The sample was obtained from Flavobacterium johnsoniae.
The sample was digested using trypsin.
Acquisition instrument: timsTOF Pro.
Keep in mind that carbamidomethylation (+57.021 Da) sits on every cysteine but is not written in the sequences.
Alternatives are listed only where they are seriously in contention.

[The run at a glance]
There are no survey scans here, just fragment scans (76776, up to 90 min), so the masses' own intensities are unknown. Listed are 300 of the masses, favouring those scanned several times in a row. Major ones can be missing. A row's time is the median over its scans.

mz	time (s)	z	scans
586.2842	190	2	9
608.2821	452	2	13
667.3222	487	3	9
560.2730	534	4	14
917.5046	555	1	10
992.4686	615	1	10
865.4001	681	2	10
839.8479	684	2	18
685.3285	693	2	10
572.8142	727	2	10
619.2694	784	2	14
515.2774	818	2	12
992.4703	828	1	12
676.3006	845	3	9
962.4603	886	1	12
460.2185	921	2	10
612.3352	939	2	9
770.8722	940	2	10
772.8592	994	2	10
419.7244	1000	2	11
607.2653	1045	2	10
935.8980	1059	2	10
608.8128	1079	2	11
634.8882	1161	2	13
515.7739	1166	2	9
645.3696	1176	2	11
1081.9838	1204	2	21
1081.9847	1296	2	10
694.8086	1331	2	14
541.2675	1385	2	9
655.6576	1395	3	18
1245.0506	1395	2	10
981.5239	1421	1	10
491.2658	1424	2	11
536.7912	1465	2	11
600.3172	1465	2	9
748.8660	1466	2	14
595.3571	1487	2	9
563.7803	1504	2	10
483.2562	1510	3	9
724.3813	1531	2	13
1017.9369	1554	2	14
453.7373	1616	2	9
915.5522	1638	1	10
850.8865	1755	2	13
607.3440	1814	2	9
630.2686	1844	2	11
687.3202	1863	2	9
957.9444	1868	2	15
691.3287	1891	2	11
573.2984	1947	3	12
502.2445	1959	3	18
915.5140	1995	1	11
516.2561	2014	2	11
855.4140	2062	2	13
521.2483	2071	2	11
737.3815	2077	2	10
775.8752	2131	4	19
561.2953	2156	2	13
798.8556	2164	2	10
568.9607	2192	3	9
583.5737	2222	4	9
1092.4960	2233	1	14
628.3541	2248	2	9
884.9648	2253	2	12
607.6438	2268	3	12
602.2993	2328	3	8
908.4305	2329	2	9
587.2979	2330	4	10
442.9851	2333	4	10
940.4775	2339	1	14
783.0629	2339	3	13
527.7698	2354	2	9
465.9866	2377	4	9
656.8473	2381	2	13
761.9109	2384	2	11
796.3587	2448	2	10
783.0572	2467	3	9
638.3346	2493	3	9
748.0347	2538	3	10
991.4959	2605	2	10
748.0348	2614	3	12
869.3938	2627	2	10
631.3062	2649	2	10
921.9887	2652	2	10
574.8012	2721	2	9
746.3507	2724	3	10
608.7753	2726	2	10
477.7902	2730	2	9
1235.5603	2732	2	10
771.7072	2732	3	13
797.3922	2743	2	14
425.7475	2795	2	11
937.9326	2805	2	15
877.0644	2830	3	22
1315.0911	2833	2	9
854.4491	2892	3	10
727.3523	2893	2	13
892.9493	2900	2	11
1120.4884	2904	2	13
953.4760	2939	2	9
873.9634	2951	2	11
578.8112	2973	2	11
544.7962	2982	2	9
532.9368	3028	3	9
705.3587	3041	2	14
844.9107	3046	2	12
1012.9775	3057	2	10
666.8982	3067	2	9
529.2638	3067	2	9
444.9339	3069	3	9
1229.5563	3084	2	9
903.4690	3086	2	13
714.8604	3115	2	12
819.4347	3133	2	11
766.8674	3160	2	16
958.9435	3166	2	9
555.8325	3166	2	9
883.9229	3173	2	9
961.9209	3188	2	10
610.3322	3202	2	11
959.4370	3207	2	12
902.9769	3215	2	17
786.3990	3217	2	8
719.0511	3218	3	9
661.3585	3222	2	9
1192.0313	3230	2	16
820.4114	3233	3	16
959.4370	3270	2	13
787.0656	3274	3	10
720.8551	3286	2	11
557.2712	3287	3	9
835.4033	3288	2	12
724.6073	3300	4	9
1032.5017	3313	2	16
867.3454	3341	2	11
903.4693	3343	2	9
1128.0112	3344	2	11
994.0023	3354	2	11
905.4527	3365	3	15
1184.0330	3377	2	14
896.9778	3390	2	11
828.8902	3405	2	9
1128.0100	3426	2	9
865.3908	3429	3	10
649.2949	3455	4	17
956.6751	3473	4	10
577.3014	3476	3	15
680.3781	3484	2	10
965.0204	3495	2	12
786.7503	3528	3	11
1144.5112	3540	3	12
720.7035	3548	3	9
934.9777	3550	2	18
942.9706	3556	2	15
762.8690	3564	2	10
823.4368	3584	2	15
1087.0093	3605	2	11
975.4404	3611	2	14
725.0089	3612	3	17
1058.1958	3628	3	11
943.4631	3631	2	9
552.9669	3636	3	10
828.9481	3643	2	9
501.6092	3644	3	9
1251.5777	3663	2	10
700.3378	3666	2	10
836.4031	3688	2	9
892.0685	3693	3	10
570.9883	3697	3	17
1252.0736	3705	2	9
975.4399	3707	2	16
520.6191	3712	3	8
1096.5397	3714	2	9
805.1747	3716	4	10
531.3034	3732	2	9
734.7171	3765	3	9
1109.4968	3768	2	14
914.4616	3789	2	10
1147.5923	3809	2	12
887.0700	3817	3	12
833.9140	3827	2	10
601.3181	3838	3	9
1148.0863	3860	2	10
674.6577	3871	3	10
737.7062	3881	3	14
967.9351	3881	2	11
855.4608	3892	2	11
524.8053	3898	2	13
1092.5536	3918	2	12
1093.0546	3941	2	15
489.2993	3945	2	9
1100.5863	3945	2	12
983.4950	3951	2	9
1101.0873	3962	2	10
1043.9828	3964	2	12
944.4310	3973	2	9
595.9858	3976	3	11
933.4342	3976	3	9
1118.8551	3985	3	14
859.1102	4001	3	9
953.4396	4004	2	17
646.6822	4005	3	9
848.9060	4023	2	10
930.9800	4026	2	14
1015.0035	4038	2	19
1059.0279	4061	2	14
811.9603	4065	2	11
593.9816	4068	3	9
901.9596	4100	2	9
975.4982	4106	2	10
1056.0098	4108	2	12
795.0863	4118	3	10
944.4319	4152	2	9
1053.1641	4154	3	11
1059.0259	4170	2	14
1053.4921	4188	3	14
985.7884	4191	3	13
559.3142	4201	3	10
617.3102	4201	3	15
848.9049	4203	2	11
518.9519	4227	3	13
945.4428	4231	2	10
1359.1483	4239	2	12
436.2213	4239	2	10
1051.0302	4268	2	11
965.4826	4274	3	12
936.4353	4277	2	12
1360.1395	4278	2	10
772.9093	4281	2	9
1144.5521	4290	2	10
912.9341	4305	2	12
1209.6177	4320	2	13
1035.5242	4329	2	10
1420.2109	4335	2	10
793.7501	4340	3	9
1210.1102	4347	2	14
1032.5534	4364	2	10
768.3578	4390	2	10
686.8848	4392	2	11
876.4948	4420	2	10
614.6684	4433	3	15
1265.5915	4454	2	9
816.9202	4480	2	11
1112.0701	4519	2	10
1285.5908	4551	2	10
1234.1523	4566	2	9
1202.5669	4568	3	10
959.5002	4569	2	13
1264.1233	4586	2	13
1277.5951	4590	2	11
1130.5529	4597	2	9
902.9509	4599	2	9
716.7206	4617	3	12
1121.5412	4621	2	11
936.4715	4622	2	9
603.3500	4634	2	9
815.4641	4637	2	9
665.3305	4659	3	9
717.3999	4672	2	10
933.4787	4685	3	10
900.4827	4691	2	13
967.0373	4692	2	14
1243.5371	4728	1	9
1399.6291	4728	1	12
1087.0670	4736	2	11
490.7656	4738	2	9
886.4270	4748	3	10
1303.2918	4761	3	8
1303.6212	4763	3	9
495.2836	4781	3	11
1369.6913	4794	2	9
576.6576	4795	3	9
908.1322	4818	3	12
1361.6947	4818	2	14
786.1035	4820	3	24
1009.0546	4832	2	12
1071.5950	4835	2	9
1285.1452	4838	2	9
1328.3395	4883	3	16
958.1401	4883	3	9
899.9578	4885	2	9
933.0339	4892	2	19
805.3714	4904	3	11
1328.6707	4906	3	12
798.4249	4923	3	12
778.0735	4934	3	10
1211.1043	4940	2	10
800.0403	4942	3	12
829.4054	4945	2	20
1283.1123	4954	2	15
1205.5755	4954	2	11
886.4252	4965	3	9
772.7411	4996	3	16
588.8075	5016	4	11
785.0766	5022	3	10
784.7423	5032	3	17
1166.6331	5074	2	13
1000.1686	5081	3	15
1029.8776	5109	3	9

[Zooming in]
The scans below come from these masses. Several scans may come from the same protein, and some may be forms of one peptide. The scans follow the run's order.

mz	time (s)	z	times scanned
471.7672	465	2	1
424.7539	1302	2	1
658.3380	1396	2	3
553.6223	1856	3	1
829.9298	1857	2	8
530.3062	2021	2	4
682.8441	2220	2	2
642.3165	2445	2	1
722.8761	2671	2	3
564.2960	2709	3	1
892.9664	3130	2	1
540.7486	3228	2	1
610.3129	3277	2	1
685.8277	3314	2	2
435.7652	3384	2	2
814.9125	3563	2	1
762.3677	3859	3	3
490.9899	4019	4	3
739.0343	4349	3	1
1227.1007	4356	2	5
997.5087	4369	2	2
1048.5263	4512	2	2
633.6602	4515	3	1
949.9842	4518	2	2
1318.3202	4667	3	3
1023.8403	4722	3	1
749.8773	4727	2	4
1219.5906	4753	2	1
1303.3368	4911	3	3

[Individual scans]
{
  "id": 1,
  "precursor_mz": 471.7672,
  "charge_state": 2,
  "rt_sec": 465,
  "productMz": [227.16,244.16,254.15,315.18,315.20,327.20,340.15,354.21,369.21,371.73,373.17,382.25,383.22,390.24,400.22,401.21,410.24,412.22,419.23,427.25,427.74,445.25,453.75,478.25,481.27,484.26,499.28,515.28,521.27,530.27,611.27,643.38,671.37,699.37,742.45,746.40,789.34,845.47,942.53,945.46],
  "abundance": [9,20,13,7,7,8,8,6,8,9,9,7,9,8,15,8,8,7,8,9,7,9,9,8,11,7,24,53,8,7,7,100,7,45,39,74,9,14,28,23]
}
Peptide call: AEVKAEAPK 0.99
What each peak is: [(244.16, "y2"), (371.73, "y7^2+"), (400.22, "int(KAEA)"), (410.24, "b4-H2O"), (427.25, "y8-H2O^2+"), (427.74, "y8-NH3^2+"), (481.27, "b5-H2O"), (499.28, "b5"), (515.28, "y5"), (643.38, "y6"), (671.37, "a7"), (699.37, "b7"), (742.45, "y7")]

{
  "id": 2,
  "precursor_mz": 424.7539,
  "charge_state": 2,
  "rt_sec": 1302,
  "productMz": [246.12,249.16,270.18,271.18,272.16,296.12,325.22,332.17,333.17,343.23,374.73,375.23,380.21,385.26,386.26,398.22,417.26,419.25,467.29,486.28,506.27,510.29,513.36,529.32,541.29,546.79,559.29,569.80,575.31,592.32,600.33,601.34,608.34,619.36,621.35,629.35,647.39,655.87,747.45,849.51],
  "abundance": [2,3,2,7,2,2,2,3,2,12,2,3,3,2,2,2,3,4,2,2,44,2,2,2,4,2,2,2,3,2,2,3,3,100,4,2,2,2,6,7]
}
Peptide call: TKLSMLR 0.98
What each peak is: [(271.18, "y2-NH3"), (325.22, "b3-H2O"), (343.23, "b3"), (419.25, "y3"), (506.27, "y4"), (601.34, "y5-H2O"), (619.36, "y5"), (747.45, "y6")]

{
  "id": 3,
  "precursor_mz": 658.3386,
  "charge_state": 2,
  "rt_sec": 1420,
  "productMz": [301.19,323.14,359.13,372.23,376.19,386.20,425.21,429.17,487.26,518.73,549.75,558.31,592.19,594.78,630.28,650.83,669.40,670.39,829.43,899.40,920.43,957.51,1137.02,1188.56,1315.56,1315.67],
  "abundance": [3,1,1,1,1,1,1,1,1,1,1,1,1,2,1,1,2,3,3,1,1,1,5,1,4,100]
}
Peptide call: not identified

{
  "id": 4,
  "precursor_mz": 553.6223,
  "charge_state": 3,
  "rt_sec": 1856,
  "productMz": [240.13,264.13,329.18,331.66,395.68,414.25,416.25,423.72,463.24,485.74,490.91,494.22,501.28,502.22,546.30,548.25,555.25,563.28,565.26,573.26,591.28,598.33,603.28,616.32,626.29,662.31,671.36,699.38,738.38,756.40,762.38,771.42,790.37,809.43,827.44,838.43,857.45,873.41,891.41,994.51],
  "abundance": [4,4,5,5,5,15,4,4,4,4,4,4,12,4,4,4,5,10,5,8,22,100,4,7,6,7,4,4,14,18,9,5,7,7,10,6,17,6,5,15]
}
Peptide call: VAPAATSYAAGTPSPAAR 0.90
What each peak is: [(240.13, "int(APA)"), (414.25, "y4"), (501.28, "y5"), (591.28, "int(PAATSY)"), (598.33, "b7"), (616.32, "y13-H2O^2+"), (699.38, "y7"), (738.38, "y8-H2O"), (756.40, "y8"), (809.43, "y9-H2O"), (827.44, "y9")]

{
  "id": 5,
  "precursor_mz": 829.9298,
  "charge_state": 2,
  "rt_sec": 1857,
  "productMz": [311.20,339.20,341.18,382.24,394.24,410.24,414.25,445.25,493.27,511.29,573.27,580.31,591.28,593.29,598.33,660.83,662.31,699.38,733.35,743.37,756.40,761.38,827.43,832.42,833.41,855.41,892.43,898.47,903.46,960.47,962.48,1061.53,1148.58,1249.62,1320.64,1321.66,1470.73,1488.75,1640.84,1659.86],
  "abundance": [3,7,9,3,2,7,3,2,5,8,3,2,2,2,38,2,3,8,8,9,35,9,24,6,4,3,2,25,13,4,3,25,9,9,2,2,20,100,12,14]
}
The same neutral mass as scan 4, at another charge and at about the same time. Shared peaks include that scan's b7, y4, y7, y8 and y9.
Peptide call: VAPAATSYAAGTPSPAAR 0.99
What each peak is: [(339.20, "b4"), (341.18, "int(PAAT)"), (382.24, "a5"), (410.24, "b5"), (414.25, "y4"), (493.27, "b6-H2O"), (511.29, "b6"), (580.31, "b7-H2O"), (591.28, "int(PAATSY)"), (598.33, "b7"), (660.83, "y14^2+"), (699.38, "y7"), (743.37, "b8-H2O"), (756.40, "y8"), (761.38, "b8"), (827.43, "y9"), (832.42, "b9"), (898.47, "y10"), (903.46, "b10"), (960.47, "b11"), (1061.53, "b12"), (1148.58, "y12"), (1249.62, "y13"), (1320.64, "y14"), (1470.73, "y16-H2O"), (1488.75, "y16")]

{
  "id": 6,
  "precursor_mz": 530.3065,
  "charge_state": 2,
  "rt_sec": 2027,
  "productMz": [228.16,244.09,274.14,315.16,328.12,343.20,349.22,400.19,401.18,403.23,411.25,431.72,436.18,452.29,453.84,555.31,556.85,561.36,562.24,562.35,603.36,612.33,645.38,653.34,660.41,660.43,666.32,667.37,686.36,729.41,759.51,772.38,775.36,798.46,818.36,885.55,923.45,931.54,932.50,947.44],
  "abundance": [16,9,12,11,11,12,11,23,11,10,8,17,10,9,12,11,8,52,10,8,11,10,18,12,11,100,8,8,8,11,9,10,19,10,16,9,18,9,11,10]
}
Peptide call: GAN[+0.9840]GVVIVTTK 0.98
What each peak is: [(244.09, "b3"), (400.19, "b5"), (561.36, "y5"), (612.33, "b7"), (660.43, "y6"), (759.51, "y7"), (931.54, "y9")]

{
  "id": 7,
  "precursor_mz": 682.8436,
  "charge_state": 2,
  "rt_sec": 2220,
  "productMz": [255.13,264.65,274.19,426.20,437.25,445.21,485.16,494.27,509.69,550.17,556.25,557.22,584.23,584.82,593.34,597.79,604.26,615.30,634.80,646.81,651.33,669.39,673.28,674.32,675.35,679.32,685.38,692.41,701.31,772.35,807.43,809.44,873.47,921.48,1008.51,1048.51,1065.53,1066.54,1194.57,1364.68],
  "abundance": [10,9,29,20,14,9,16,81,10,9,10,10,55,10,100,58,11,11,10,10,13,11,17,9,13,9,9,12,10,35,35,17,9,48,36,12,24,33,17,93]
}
Peptide call: VAEGSNDVVGYVR 0.99
What each peak is: [(274.19, "y2"), (426.20, "b5-H2O"), (437.25, "y3"), (494.27, "y4"), (593.34, "y5"), (597.79, "y11^2+"), (673.28, "b7"), (674.32, "parent-NH3^2+"), (692.41, "y6"), (772.35, "b8"), (807.43, "y7"), (921.48, "y8"), (1008.51, "y9"), (1048.51, "y10-NH3"), (1065.53, "y10"), (1194.57, "y11"), (1364.68, "parent")]

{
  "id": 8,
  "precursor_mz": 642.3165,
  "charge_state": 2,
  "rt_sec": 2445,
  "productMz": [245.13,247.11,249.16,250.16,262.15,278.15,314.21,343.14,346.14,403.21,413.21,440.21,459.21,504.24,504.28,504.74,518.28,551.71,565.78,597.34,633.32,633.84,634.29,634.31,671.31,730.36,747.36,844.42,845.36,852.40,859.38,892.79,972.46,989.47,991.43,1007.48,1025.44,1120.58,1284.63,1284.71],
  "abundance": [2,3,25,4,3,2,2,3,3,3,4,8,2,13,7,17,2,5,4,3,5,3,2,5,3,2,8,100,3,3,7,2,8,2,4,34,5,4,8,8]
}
Peptide call: not identified

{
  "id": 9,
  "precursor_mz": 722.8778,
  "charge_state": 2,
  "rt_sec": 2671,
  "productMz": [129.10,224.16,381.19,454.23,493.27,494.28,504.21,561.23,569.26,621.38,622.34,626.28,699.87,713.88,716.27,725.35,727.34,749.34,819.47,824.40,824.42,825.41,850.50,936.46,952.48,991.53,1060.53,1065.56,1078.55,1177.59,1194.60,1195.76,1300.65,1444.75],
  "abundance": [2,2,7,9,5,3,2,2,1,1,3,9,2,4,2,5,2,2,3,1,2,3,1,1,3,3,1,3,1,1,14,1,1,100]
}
Peptide call: HIEIQVVGDSYGK 0.99
What each peak is: [(454.23, "y4"), (493.27, "b4"), (569.26, "y5"), (626.28, "y6"), (713.88, "parent-H2O^2+"), (725.35, "y7"), (819.47, "b7"), (824.42, "y8"), (952.48, "y9"), (991.53, "b9"), (1060.53, "b10-H2O"), (1065.56, "y10"), (1078.55, "b10"), (1177.59, "y11-NH3"), (1194.60, "y11"), (1444.75, "parent")]

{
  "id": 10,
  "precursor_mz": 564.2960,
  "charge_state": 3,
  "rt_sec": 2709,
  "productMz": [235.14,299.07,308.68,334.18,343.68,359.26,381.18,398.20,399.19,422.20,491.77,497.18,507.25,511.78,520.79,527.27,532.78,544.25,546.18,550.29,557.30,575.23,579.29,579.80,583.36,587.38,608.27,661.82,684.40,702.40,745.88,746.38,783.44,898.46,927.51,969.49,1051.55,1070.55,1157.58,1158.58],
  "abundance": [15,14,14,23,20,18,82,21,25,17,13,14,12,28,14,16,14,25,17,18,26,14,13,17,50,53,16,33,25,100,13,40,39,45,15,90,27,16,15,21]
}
Peptide call: TVAVYSTADAESLHVK 0.90
What each peak is: [(334.18, "int(AVY)"), (579.29, "y11^2+"), (579.80, "y11^2+ iso1"), (583.36, "y5"), (745.88, "y14^2+"), (783.44, "y7"), (898.46, "y8"), (969.49, "y9"), (1070.55, "y10"), (1157.58, "y11")]

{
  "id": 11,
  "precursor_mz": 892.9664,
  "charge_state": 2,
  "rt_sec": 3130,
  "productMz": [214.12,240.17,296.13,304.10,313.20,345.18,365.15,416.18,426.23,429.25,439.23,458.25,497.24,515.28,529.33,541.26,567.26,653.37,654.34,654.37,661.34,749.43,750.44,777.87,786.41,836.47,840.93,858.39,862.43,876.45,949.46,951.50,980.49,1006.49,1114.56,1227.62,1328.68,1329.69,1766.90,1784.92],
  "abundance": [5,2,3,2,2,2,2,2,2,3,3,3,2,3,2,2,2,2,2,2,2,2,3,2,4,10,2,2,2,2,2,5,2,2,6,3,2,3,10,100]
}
Peptide call: NVGSVTLYDSPTFTKR 0.90
What each peak is: [(214.12, "b2"), (345.18, "int(GSVT)"), (439.23, "b5-H2O"), (541.26, "b6-NH3"), (653.37, "b7-H2O"), (654.34, "b7-NH3"), (749.43, "y6"), (786.41, "y14^2+"), (836.47, "y7"), (949.46, "b9"), (951.50, "y8"), (1114.56, "y9"), (1227.62, "y10"), (1328.68, "y11"), (1784.92, "parent")]

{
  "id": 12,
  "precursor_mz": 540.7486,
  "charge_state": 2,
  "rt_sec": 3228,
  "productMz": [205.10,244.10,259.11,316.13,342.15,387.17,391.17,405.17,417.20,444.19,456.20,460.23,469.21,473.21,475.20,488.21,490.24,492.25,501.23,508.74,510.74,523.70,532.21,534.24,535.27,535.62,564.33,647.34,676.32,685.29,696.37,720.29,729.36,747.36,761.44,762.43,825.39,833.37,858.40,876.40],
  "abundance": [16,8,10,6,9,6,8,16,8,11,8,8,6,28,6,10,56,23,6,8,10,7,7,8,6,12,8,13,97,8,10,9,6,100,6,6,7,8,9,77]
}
Peptide call: FGEGNKWGW 0.50
What each peak is: [(205.10, "b2"), (316.13, "b3-H2O"), (747.36, "y6"), (858.40, "b8-H2O"), (876.40, "b8")]

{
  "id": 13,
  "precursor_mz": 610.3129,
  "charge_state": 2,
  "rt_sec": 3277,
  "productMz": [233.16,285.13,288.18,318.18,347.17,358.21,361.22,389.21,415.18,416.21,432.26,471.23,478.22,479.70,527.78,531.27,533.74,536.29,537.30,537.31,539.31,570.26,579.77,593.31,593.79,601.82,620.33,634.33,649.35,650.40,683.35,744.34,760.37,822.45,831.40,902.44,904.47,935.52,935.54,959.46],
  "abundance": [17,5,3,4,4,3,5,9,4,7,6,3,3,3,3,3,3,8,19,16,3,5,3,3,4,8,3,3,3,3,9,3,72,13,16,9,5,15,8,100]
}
Peptide call: FIGAAPEMIDR 0.90
What each peak is: [(233.16, "a2"), (318.18, "b3"), (361.22, "a4"), (389.21, "b4"), (416.21, "y7^2+"), (471.23, "y9-H2O^2+"), (527.78, "y10-H2O^2+"), (760.37, "y6"), (831.40, "y7"), (902.44, "y8"), (959.46, "y9")]
Looks chimeric with: FHLDGIPPAPR/2 at m/z 610.33, with b2 285.13, y5 537.31, b5 570.26, y6 650.40, y8 822.45

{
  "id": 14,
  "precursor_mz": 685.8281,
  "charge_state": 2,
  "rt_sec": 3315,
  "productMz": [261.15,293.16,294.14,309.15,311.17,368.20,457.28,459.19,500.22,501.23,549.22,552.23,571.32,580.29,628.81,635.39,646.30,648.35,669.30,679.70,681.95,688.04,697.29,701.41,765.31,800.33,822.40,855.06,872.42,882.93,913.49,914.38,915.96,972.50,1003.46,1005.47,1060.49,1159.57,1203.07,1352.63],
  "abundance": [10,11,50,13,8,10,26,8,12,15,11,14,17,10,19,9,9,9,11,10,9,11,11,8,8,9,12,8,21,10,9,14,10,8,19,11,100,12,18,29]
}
Peptide call: NPVGMDWNPVNK 0.99
What each peak is: [(261.15, "y2"), (293.16, "b3-H2O"), (294.14, "b3-NH3"), (311.17, "b3"), (368.20, "b4"), (457.28, "y4"), (571.32, "y5"), (580.29, "y10^2+"), (628.81, "y11^2+"), (800.33, "b7"), (872.42, "y7"), (914.38, "b8"), (1003.46, "y8"), (1060.49, "y9"), (1159.57, "y10")]

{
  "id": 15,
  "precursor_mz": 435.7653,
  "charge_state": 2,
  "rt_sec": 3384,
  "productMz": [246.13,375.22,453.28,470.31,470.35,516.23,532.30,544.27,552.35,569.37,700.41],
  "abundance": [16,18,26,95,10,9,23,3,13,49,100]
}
Peptide call: GLMVPVVR 0.90
What each peak is: [(453.28, "y4-NH3"), (470.31, "y4"), (552.35, "y5-NH3"), (569.37, "y5"), (700.41, "y6")]

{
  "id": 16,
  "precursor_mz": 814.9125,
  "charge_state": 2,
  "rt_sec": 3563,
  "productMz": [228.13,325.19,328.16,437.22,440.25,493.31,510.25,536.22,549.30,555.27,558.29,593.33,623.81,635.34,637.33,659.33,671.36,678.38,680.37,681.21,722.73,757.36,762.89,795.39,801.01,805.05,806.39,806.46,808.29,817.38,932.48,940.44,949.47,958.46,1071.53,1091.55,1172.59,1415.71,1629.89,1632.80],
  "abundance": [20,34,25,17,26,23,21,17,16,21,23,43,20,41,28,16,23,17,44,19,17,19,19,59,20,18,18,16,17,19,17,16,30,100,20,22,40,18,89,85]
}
Relative to scan 11, the neutral mass is about 156.11 Da lighter. Shared peaks include scan 11's b9. Shifted by that mass: that scan's y6 to 593.33 (y5 here), y7 to 680.37 (y6 here), y8 to 795.39 (y7 here), y9 to 958.46 (y8 here), y10 to 1071.53 (y9 here).
Peptide call: NVGSVTLYDSPTFTK 0.99
What each peak is: [(558.29, "b6"), (593.33, "y5"), (671.36, "b7"), (680.37, "y6"), (795.39, "y7"), (806.39, "parent-NH3^2+"), (940.44, "y8-H2O"), (949.47, "b9"), (958.46, "y8"), (1071.53, "y9"), (1172.59, "y10"), (1415.71, "y13")]

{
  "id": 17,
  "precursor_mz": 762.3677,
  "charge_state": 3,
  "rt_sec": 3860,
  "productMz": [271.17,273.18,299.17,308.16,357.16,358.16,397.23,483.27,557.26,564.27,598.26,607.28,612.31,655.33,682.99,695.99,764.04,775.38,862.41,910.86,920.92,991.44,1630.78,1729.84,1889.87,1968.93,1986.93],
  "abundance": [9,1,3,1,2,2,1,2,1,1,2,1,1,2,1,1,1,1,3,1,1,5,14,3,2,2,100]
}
Peptide call: AAGVPCVPGSDGLLESYEHAQK 0.90
What each peak is: [(271.17, "a4"), (299.17, "b4"), (357.16, "int(VPC)"), (483.27, "y4"), (598.26, "int(PCVPGS)"), (612.31, "y5"), (655.33, "b7"), (775.38, "y6"), (862.41, "y7"), (991.44, "y8"), (1630.78, "y15"), (1729.84, "y16"), (1889.87, "y17"), (1968.93, "y18-H2O"), (1986.93, "y18")]

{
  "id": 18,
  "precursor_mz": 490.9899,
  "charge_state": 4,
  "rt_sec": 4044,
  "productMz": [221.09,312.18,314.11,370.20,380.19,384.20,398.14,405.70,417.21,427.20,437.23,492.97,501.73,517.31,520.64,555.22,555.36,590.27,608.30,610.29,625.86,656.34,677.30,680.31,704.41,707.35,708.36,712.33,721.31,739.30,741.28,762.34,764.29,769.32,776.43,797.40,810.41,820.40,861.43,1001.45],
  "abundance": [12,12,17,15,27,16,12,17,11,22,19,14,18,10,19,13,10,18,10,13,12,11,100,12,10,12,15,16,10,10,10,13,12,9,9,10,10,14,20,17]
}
Peptide call: VEIHPMMYVALSYDHR 0.90
What each peak is: [(312.18, "y2"), (380.19, "int(EIH)"), (427.20, "y3"), (590.27, "y4"), (677.30, "y5"), (707.35, "b6"), (820.40, "b7-H2O"), (861.43, "y7"), (1001.45, "b8")]

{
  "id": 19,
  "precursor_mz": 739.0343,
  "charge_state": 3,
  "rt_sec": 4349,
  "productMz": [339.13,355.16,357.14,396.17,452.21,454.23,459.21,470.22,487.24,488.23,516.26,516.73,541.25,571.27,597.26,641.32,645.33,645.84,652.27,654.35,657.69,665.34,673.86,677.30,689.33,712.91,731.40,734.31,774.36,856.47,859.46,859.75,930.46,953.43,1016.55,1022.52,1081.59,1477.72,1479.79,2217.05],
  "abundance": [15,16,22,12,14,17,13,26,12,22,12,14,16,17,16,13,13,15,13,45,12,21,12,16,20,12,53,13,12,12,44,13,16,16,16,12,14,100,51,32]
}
Peptide call: EGSTLTFDTFTGVQNASNVVK 0.60
What each peak is: [(357.14, "b4-H2O"), (470.22, "b5-H2O"), (488.23, "b5"), (571.27, "b6-H2O"), (673.86, "y13-H2O^2+"), (731.40, "y7"), (859.46, "y8")]

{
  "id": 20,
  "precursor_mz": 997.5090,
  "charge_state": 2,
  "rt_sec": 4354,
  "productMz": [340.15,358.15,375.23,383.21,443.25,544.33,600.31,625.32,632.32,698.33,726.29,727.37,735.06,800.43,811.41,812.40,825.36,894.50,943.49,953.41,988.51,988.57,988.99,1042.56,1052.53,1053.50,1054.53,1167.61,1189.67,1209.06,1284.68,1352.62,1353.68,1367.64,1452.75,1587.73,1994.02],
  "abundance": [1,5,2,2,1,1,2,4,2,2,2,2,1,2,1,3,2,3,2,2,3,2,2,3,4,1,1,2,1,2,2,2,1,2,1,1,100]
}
Peptide call: EVEIATWLVKDGDYVEK 0.90
What each peak is: [(340.15, "b3-H2O"), (358.15, "b3"), (375.23, "y3"), (625.32, "b6-H2O"), (811.41, "b7-H2O"), (825.36, "y7"), (988.51, "parent-H2O^2+"), (988.99, "parent-NH3^2+"), (1052.53, "y9"), (1284.68, "b11"), (1452.75, "y12"), (1994.02, "parent")]

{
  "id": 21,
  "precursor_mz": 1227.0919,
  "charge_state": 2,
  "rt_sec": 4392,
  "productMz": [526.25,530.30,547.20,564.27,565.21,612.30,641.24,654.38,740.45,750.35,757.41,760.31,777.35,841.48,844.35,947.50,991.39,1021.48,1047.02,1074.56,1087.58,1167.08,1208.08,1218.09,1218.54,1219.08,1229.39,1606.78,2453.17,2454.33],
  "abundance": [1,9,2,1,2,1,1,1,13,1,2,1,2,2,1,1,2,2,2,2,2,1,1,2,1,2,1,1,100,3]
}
Peptide call: NETAM[+15.9949]LTTFNEVNMTPINQIR 0.60
What each peak is: [(530.30, "y4"), (612.30, "b6-CH4SO"), (740.45, "y6"), (760.31, "b7-NH3"), (777.35, "b7"), (841.48, "y7"), (1218.09, "parent-H2O^2+"), (2453.17, "parent")]

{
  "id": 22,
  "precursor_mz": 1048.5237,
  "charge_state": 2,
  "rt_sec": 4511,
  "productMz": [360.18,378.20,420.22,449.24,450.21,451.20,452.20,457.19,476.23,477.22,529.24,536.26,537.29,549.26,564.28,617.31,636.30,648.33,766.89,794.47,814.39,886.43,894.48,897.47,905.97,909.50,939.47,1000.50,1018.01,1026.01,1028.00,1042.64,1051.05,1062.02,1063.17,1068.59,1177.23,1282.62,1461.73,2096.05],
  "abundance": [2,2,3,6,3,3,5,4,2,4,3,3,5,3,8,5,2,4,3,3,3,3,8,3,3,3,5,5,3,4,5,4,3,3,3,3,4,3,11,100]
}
Peptide call: WTYIAPNQDIFVVESGTR 0.90
What each peak is: [(420.22, "y4"), (451.20, "b3"), (549.26, "y5"), (564.28, "b4"), (617.31, "b5-H2O"), (648.33, "y6"), (766.89, "y14^2+"), (894.48, "y8"), (1461.73, "y13"), (2096.05, "parent")]

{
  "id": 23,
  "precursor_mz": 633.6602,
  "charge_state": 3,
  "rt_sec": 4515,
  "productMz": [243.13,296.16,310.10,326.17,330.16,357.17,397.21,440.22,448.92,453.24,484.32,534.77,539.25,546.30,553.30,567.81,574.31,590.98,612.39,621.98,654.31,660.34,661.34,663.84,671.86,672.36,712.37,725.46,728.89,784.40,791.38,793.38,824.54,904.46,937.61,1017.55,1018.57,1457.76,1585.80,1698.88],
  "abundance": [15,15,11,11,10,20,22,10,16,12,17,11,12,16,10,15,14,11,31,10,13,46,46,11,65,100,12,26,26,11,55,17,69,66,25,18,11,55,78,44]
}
Peptide call: EALENPVELLMNGDAKR 0.99
What each peak is: [(243.13, "int(LE)"), (296.16, "b3-H2O"), (357.17, "int(LEN)"), (539.25, "b5-H2O"), (546.30, "y5"), (654.31, "b6"), (660.34, "y6"), (671.86, "y12^2+"), (672.36, "y12^2+ iso1"), (728.89, "y13^2+"), (784.40, "y14-H2O^2+"), (791.38, "y7"), (904.46, "y8"), (1017.55, "y9"), (1585.80, "y14"), (1698.88, "y15")]

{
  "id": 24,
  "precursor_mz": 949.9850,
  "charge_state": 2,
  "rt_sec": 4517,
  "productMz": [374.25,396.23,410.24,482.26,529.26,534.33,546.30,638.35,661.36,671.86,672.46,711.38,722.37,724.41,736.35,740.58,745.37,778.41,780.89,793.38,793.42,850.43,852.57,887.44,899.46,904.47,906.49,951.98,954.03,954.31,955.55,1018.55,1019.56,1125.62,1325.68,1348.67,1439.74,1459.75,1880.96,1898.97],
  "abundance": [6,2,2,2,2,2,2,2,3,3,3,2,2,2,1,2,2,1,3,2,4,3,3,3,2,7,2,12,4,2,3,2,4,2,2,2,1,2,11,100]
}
The same neutral mass as scan 23, at another charge and at about the same time. Recurring here: scan 23's y5, y8 and y12^2+.
Peptide call: EALENPVELLMNGDAKR 0.90
What each peak is: [(374.25, "y3"), (529.26, "y5-NH3"), (546.30, "y5"), (671.86, "y12^2+"), (736.35, "b7-NH3"), (793.42, "y14^2+"), (887.44, "y8-NH3"), (904.47, "y8"), (1325.68, "y12-NH3"), (1439.74, "y13-NH3"), (1898.97, "parent")]

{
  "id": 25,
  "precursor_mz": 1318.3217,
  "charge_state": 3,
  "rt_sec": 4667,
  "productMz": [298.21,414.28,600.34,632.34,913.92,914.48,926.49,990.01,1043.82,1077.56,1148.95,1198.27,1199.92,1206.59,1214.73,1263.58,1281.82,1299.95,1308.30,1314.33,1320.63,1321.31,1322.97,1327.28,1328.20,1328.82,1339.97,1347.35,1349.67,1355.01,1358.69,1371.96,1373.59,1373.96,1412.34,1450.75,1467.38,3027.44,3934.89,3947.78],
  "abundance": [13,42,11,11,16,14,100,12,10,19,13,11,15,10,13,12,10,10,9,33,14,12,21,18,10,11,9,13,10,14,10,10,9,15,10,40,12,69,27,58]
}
Peptide call: STLLANPTQPIYDENGNFTGPTGNPLYYGDITNPIGK 0.60
What each peak is: [(298.21, "int(LLA)"), (414.28, "y4"), (600.34, "b6"), (914.48, "y9"), (926.49, "b9"), (1077.56, "y10"), (1450.75, "y13"), (3027.44, "y28")]

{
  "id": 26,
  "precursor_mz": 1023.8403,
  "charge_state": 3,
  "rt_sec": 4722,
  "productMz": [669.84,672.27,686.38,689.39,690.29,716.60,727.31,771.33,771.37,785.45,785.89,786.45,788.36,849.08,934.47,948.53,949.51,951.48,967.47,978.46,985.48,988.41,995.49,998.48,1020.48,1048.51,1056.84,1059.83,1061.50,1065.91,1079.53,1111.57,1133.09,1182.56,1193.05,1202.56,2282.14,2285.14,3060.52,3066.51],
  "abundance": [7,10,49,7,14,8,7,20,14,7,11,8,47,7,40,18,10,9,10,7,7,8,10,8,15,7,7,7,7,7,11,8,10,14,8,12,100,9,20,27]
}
Peptide call: NTNDMLVPMSVPVTSGYSDIYVPSINAGK 0.60
What each peak is: [(672.27, "b6-NH3"), (686.38, "y7"), (771.33, "b7-NH3"), (785.45, "y8"), (785.89, "y15^2+"), (788.36, "b7"), (934.47, "y18^2+"), (1202.56, "b11"), (2282.14, "y22")]

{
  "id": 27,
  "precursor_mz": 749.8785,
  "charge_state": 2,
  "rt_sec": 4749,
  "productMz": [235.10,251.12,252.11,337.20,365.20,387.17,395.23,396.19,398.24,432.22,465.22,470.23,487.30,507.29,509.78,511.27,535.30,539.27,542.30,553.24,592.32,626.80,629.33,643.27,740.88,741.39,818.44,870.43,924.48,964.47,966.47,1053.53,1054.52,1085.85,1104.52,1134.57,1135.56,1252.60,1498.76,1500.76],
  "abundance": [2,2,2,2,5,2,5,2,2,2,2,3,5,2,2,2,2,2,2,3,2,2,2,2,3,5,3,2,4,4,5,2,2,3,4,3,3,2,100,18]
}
Peptide call: HGGLGLGFMSFFTK 0.99
What each peak is: [(252.11, "b3"), (337.20, "a4"), (365.20, "b4"), (395.23, "y3"), (470.23, "b10-H2O^2+"), (535.30, "b6"), (539.27, "y9^2+"), (542.30, "y4"), (592.32, "b7"), (629.33, "y5"), (740.88, "parent-H2O^2+"), (870.43, "b9"), (964.47, "y8"), (1104.52, "b11"), (1134.57, "y10"), (1498.76, "parent")]

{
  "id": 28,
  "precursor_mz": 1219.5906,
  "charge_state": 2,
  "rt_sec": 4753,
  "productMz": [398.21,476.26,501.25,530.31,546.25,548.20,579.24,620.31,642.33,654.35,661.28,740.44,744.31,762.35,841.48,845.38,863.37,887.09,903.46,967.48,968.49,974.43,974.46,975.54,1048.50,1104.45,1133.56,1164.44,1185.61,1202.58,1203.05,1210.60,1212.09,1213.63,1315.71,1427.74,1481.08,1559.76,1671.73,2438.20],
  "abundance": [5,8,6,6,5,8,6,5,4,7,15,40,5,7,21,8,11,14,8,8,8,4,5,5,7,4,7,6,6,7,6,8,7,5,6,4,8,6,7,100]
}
Peptide call: N[+0.9840]ETAMLTTFNEVNMTPINQIR 0.85
What each peak is: [(530.31, "y4"), (548.20, "b5"), (661.28, "b6"), (740.44, "y6"), (744.31, "b7-H2O"), (762.35, "b7"), (841.48, "y7"), (845.38, "b8-H2O"), (863.37, "b8"), (1185.61, "y10"), (1210.60, "parent-H2O^2+")]

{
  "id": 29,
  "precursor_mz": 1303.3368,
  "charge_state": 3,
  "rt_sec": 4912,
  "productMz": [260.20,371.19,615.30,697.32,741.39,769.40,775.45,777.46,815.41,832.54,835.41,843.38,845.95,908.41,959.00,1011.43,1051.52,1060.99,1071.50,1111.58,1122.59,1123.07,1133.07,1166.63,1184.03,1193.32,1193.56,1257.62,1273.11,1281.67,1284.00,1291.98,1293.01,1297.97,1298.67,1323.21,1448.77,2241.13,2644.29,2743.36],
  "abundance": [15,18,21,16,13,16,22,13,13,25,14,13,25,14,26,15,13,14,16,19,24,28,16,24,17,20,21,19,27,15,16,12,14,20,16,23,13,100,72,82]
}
Peptide call: GTGTIANNNPLIVVDGMPLNGGLNQVNMNDVESISVLK 0.60
What each peak is: [(260.20, "y2"), (371.19, "int(VVDG)"), (615.30, "b7"), (775.45, "y7"), (843.38, "b9"), (959.00, "y18^2+"), (1166.63, "b12"), (2241.13, "y21")]

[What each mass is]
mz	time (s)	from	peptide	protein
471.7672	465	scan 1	AEVKAEAPK	Dihydrolipoyllysine-residue succinyltransferase component of 2-oxoglutarate dehydrogenase complex (A5FKI1)
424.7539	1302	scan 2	TKLSMLR	Dihydrolipoyllysine-residue succinyltransferase component of 2-oxoglutarate dehydrogenase complex (A5FKI1)
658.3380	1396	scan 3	unassigned	-
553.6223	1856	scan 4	VAPAATSYAAGTPSPAAR	Dihydrolipoyllysine-residue succinyltransferase component of 2-oxoglutarate dehydrogenase complex (A5FKI1)
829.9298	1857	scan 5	VAPAATSYAAGTPSPAAR	Dihydrolipoyllysine-residue succinyltransferase component of 2-oxoglutarate dehydrogenase complex (A5FKI1)
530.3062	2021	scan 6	GAN[+0.9840]GVVIVTTK	TonB-linked outer membrane protein, SusC/RagA family (A0A1M5W982)
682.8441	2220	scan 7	VAEGSNDVVGYVR	Peptidase S41, subfamily S41A unassigned peptidases (A5FNT1)
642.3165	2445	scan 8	unassigned	-
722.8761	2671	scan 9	HIEIQVVGDSYGK	Biotin carboxylase (A0A1M5TIG9)
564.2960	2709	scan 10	TVAVYSTADAESLHVK	Biotin carboxylase (A0A1M5TIG9)
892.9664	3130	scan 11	NVGSVTLYDSPTFTKR	Peptidase S41, subfamily S41A unassigned peptidases (A5FNT1)
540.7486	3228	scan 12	FGEGNKWGW (only a guess)	TonB-linked outer membrane protein, SusC/RagA family (A0A1M5W982), if the peptide is right
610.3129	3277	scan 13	FIGAAPEMIDR	Biotin carboxylase (A0A1M5TIG9)
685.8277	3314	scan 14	NPVGMDWNPVNK	Glucose/sorbosone dehydrogenase-like protein (A5FMV9)
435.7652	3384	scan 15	GLMVPVVR	Dihydrolipoyllysine-residue succinyltransferase component of 2-oxoglutarate dehydrogenase complex (A5FKI1)
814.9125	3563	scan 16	NVGSVTLYDSPTFTK	Peptidase S41, subfamily S41A unassigned peptidases (A5FNT1)
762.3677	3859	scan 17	AAGVPCVPGSDGLLESYEHAQK	Biotin carboxylase (A0A1M5TIG9)
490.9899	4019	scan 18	VEIHPMMYVALSYDHR	Dihydrolipoyllysine-residue succinyltransferase component of 2-oxoglutarate dehydrogenase complex (A5FKI1)
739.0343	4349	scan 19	EGSTLTFDTFTGVQNASNVVK (uncertain)	TonB-linked outer membrane protein, SusC/RagA family (A0A1M5W982), if the peptide is right
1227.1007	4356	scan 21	NETAM[+15.9949]LTTFNEVNMTPINQIR (uncertain)	Dihydrolipoyllysine-residue succinyltransferase component of 2-oxoglutarate dehydrogenase complex (A5FKI1), if the peptide is right
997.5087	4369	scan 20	EVEIATWLVKDGDYVEK	Dihydrolipoyllysine-residue succinyltransferase component of 2-oxoglutarate dehydrogenase complex (A5FKI1)
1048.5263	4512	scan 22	WTYIAPNQDIFVVESGTR	Glucose/sorbosone dehydrogenase-like protein (A5FMV9)
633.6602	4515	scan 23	EALENPVELLMNGDAKR	Dihydrolipoyllysine-residue succinyltransferase component of 2-oxoglutarate dehydrogenase complex (A5FKI1)
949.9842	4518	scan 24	EALENPVELLMNGDAKR	Dihydrolipoyllysine-residue succinyltransferase component of 2-oxoglutarate dehydrogenase complex (A5FKI1)
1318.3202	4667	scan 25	STLLANPTQPIYDENGNFTGPTGNPLYYGDITNPIGK (uncertain)	TonB-linked outer membrane protein, SusC/RagA family (A0A1M5W982), if the peptide is right
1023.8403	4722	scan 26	NTNDMLVPMSVPVTSGYSDIYVPSINAGK (uncertain)	TonB-linked outer membrane protein, SusC/RagA family (A0A1M5W982), if the peptide is right
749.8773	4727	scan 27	HGGLGLGFMSFFTK	Dihydrolipoyllysine-residue succinyltransferase component of 2-oxoglutarate dehydrogenase complex (A5FKI1)
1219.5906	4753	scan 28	N[+0.9840]ETAMLTTFNEVNMTPINQIR	Dihydrolipoyllysine-residue succinyltransferase component of 2-oxoglutarate dehydrogenase complex (A5FKI1)
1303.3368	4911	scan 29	GTGTIANNNPLIVVDGMPLNGGLNQVNMNDVESISVLK (uncertain)	TonB-linked outer membrane protein, SusC/RagA family (A0A1M5W982), if the peptide is right

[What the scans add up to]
- Scans 1, 2, 4, 5, 15, 18, 20, 23, 24, 27 and 28: 9 peptides of Dihydrolipoyllysine-residue succinyltransferase component of 2-oxoglutarate dehydrogenase complex (Fjoh_1255, A5FKI1). These scans cover residues 16-32, 107-133, 180-186, 198-218, 229-242, 280-287, 364-379 and 395-411 of its 415 residues. Scan 21 may belong here too.
- Scans 7, 11 and 16: 3 peptides of Peptidase S41, subfamily S41A unassigned peptidases (Fjoh_0093, A5FNT1). These scans cover residues 130-142 and 368-383 of its 490 residues.
- Scans 9, 10, 13 and 17: 4 peptides of Biotin carboxylase (SAMN05444388_111143, A0A1M5TIG9). These scans cover residues 28-43, 102-112, 125-146 and 208-220 of its 448 residues.
- Scans 14 and 22: 2 peptides of Glucose/sorbosone dehydrogenase-like protein (Fjoh_0422, A5FMV9). These scans cover residues 92-109 and 245-256 of its 423 residues.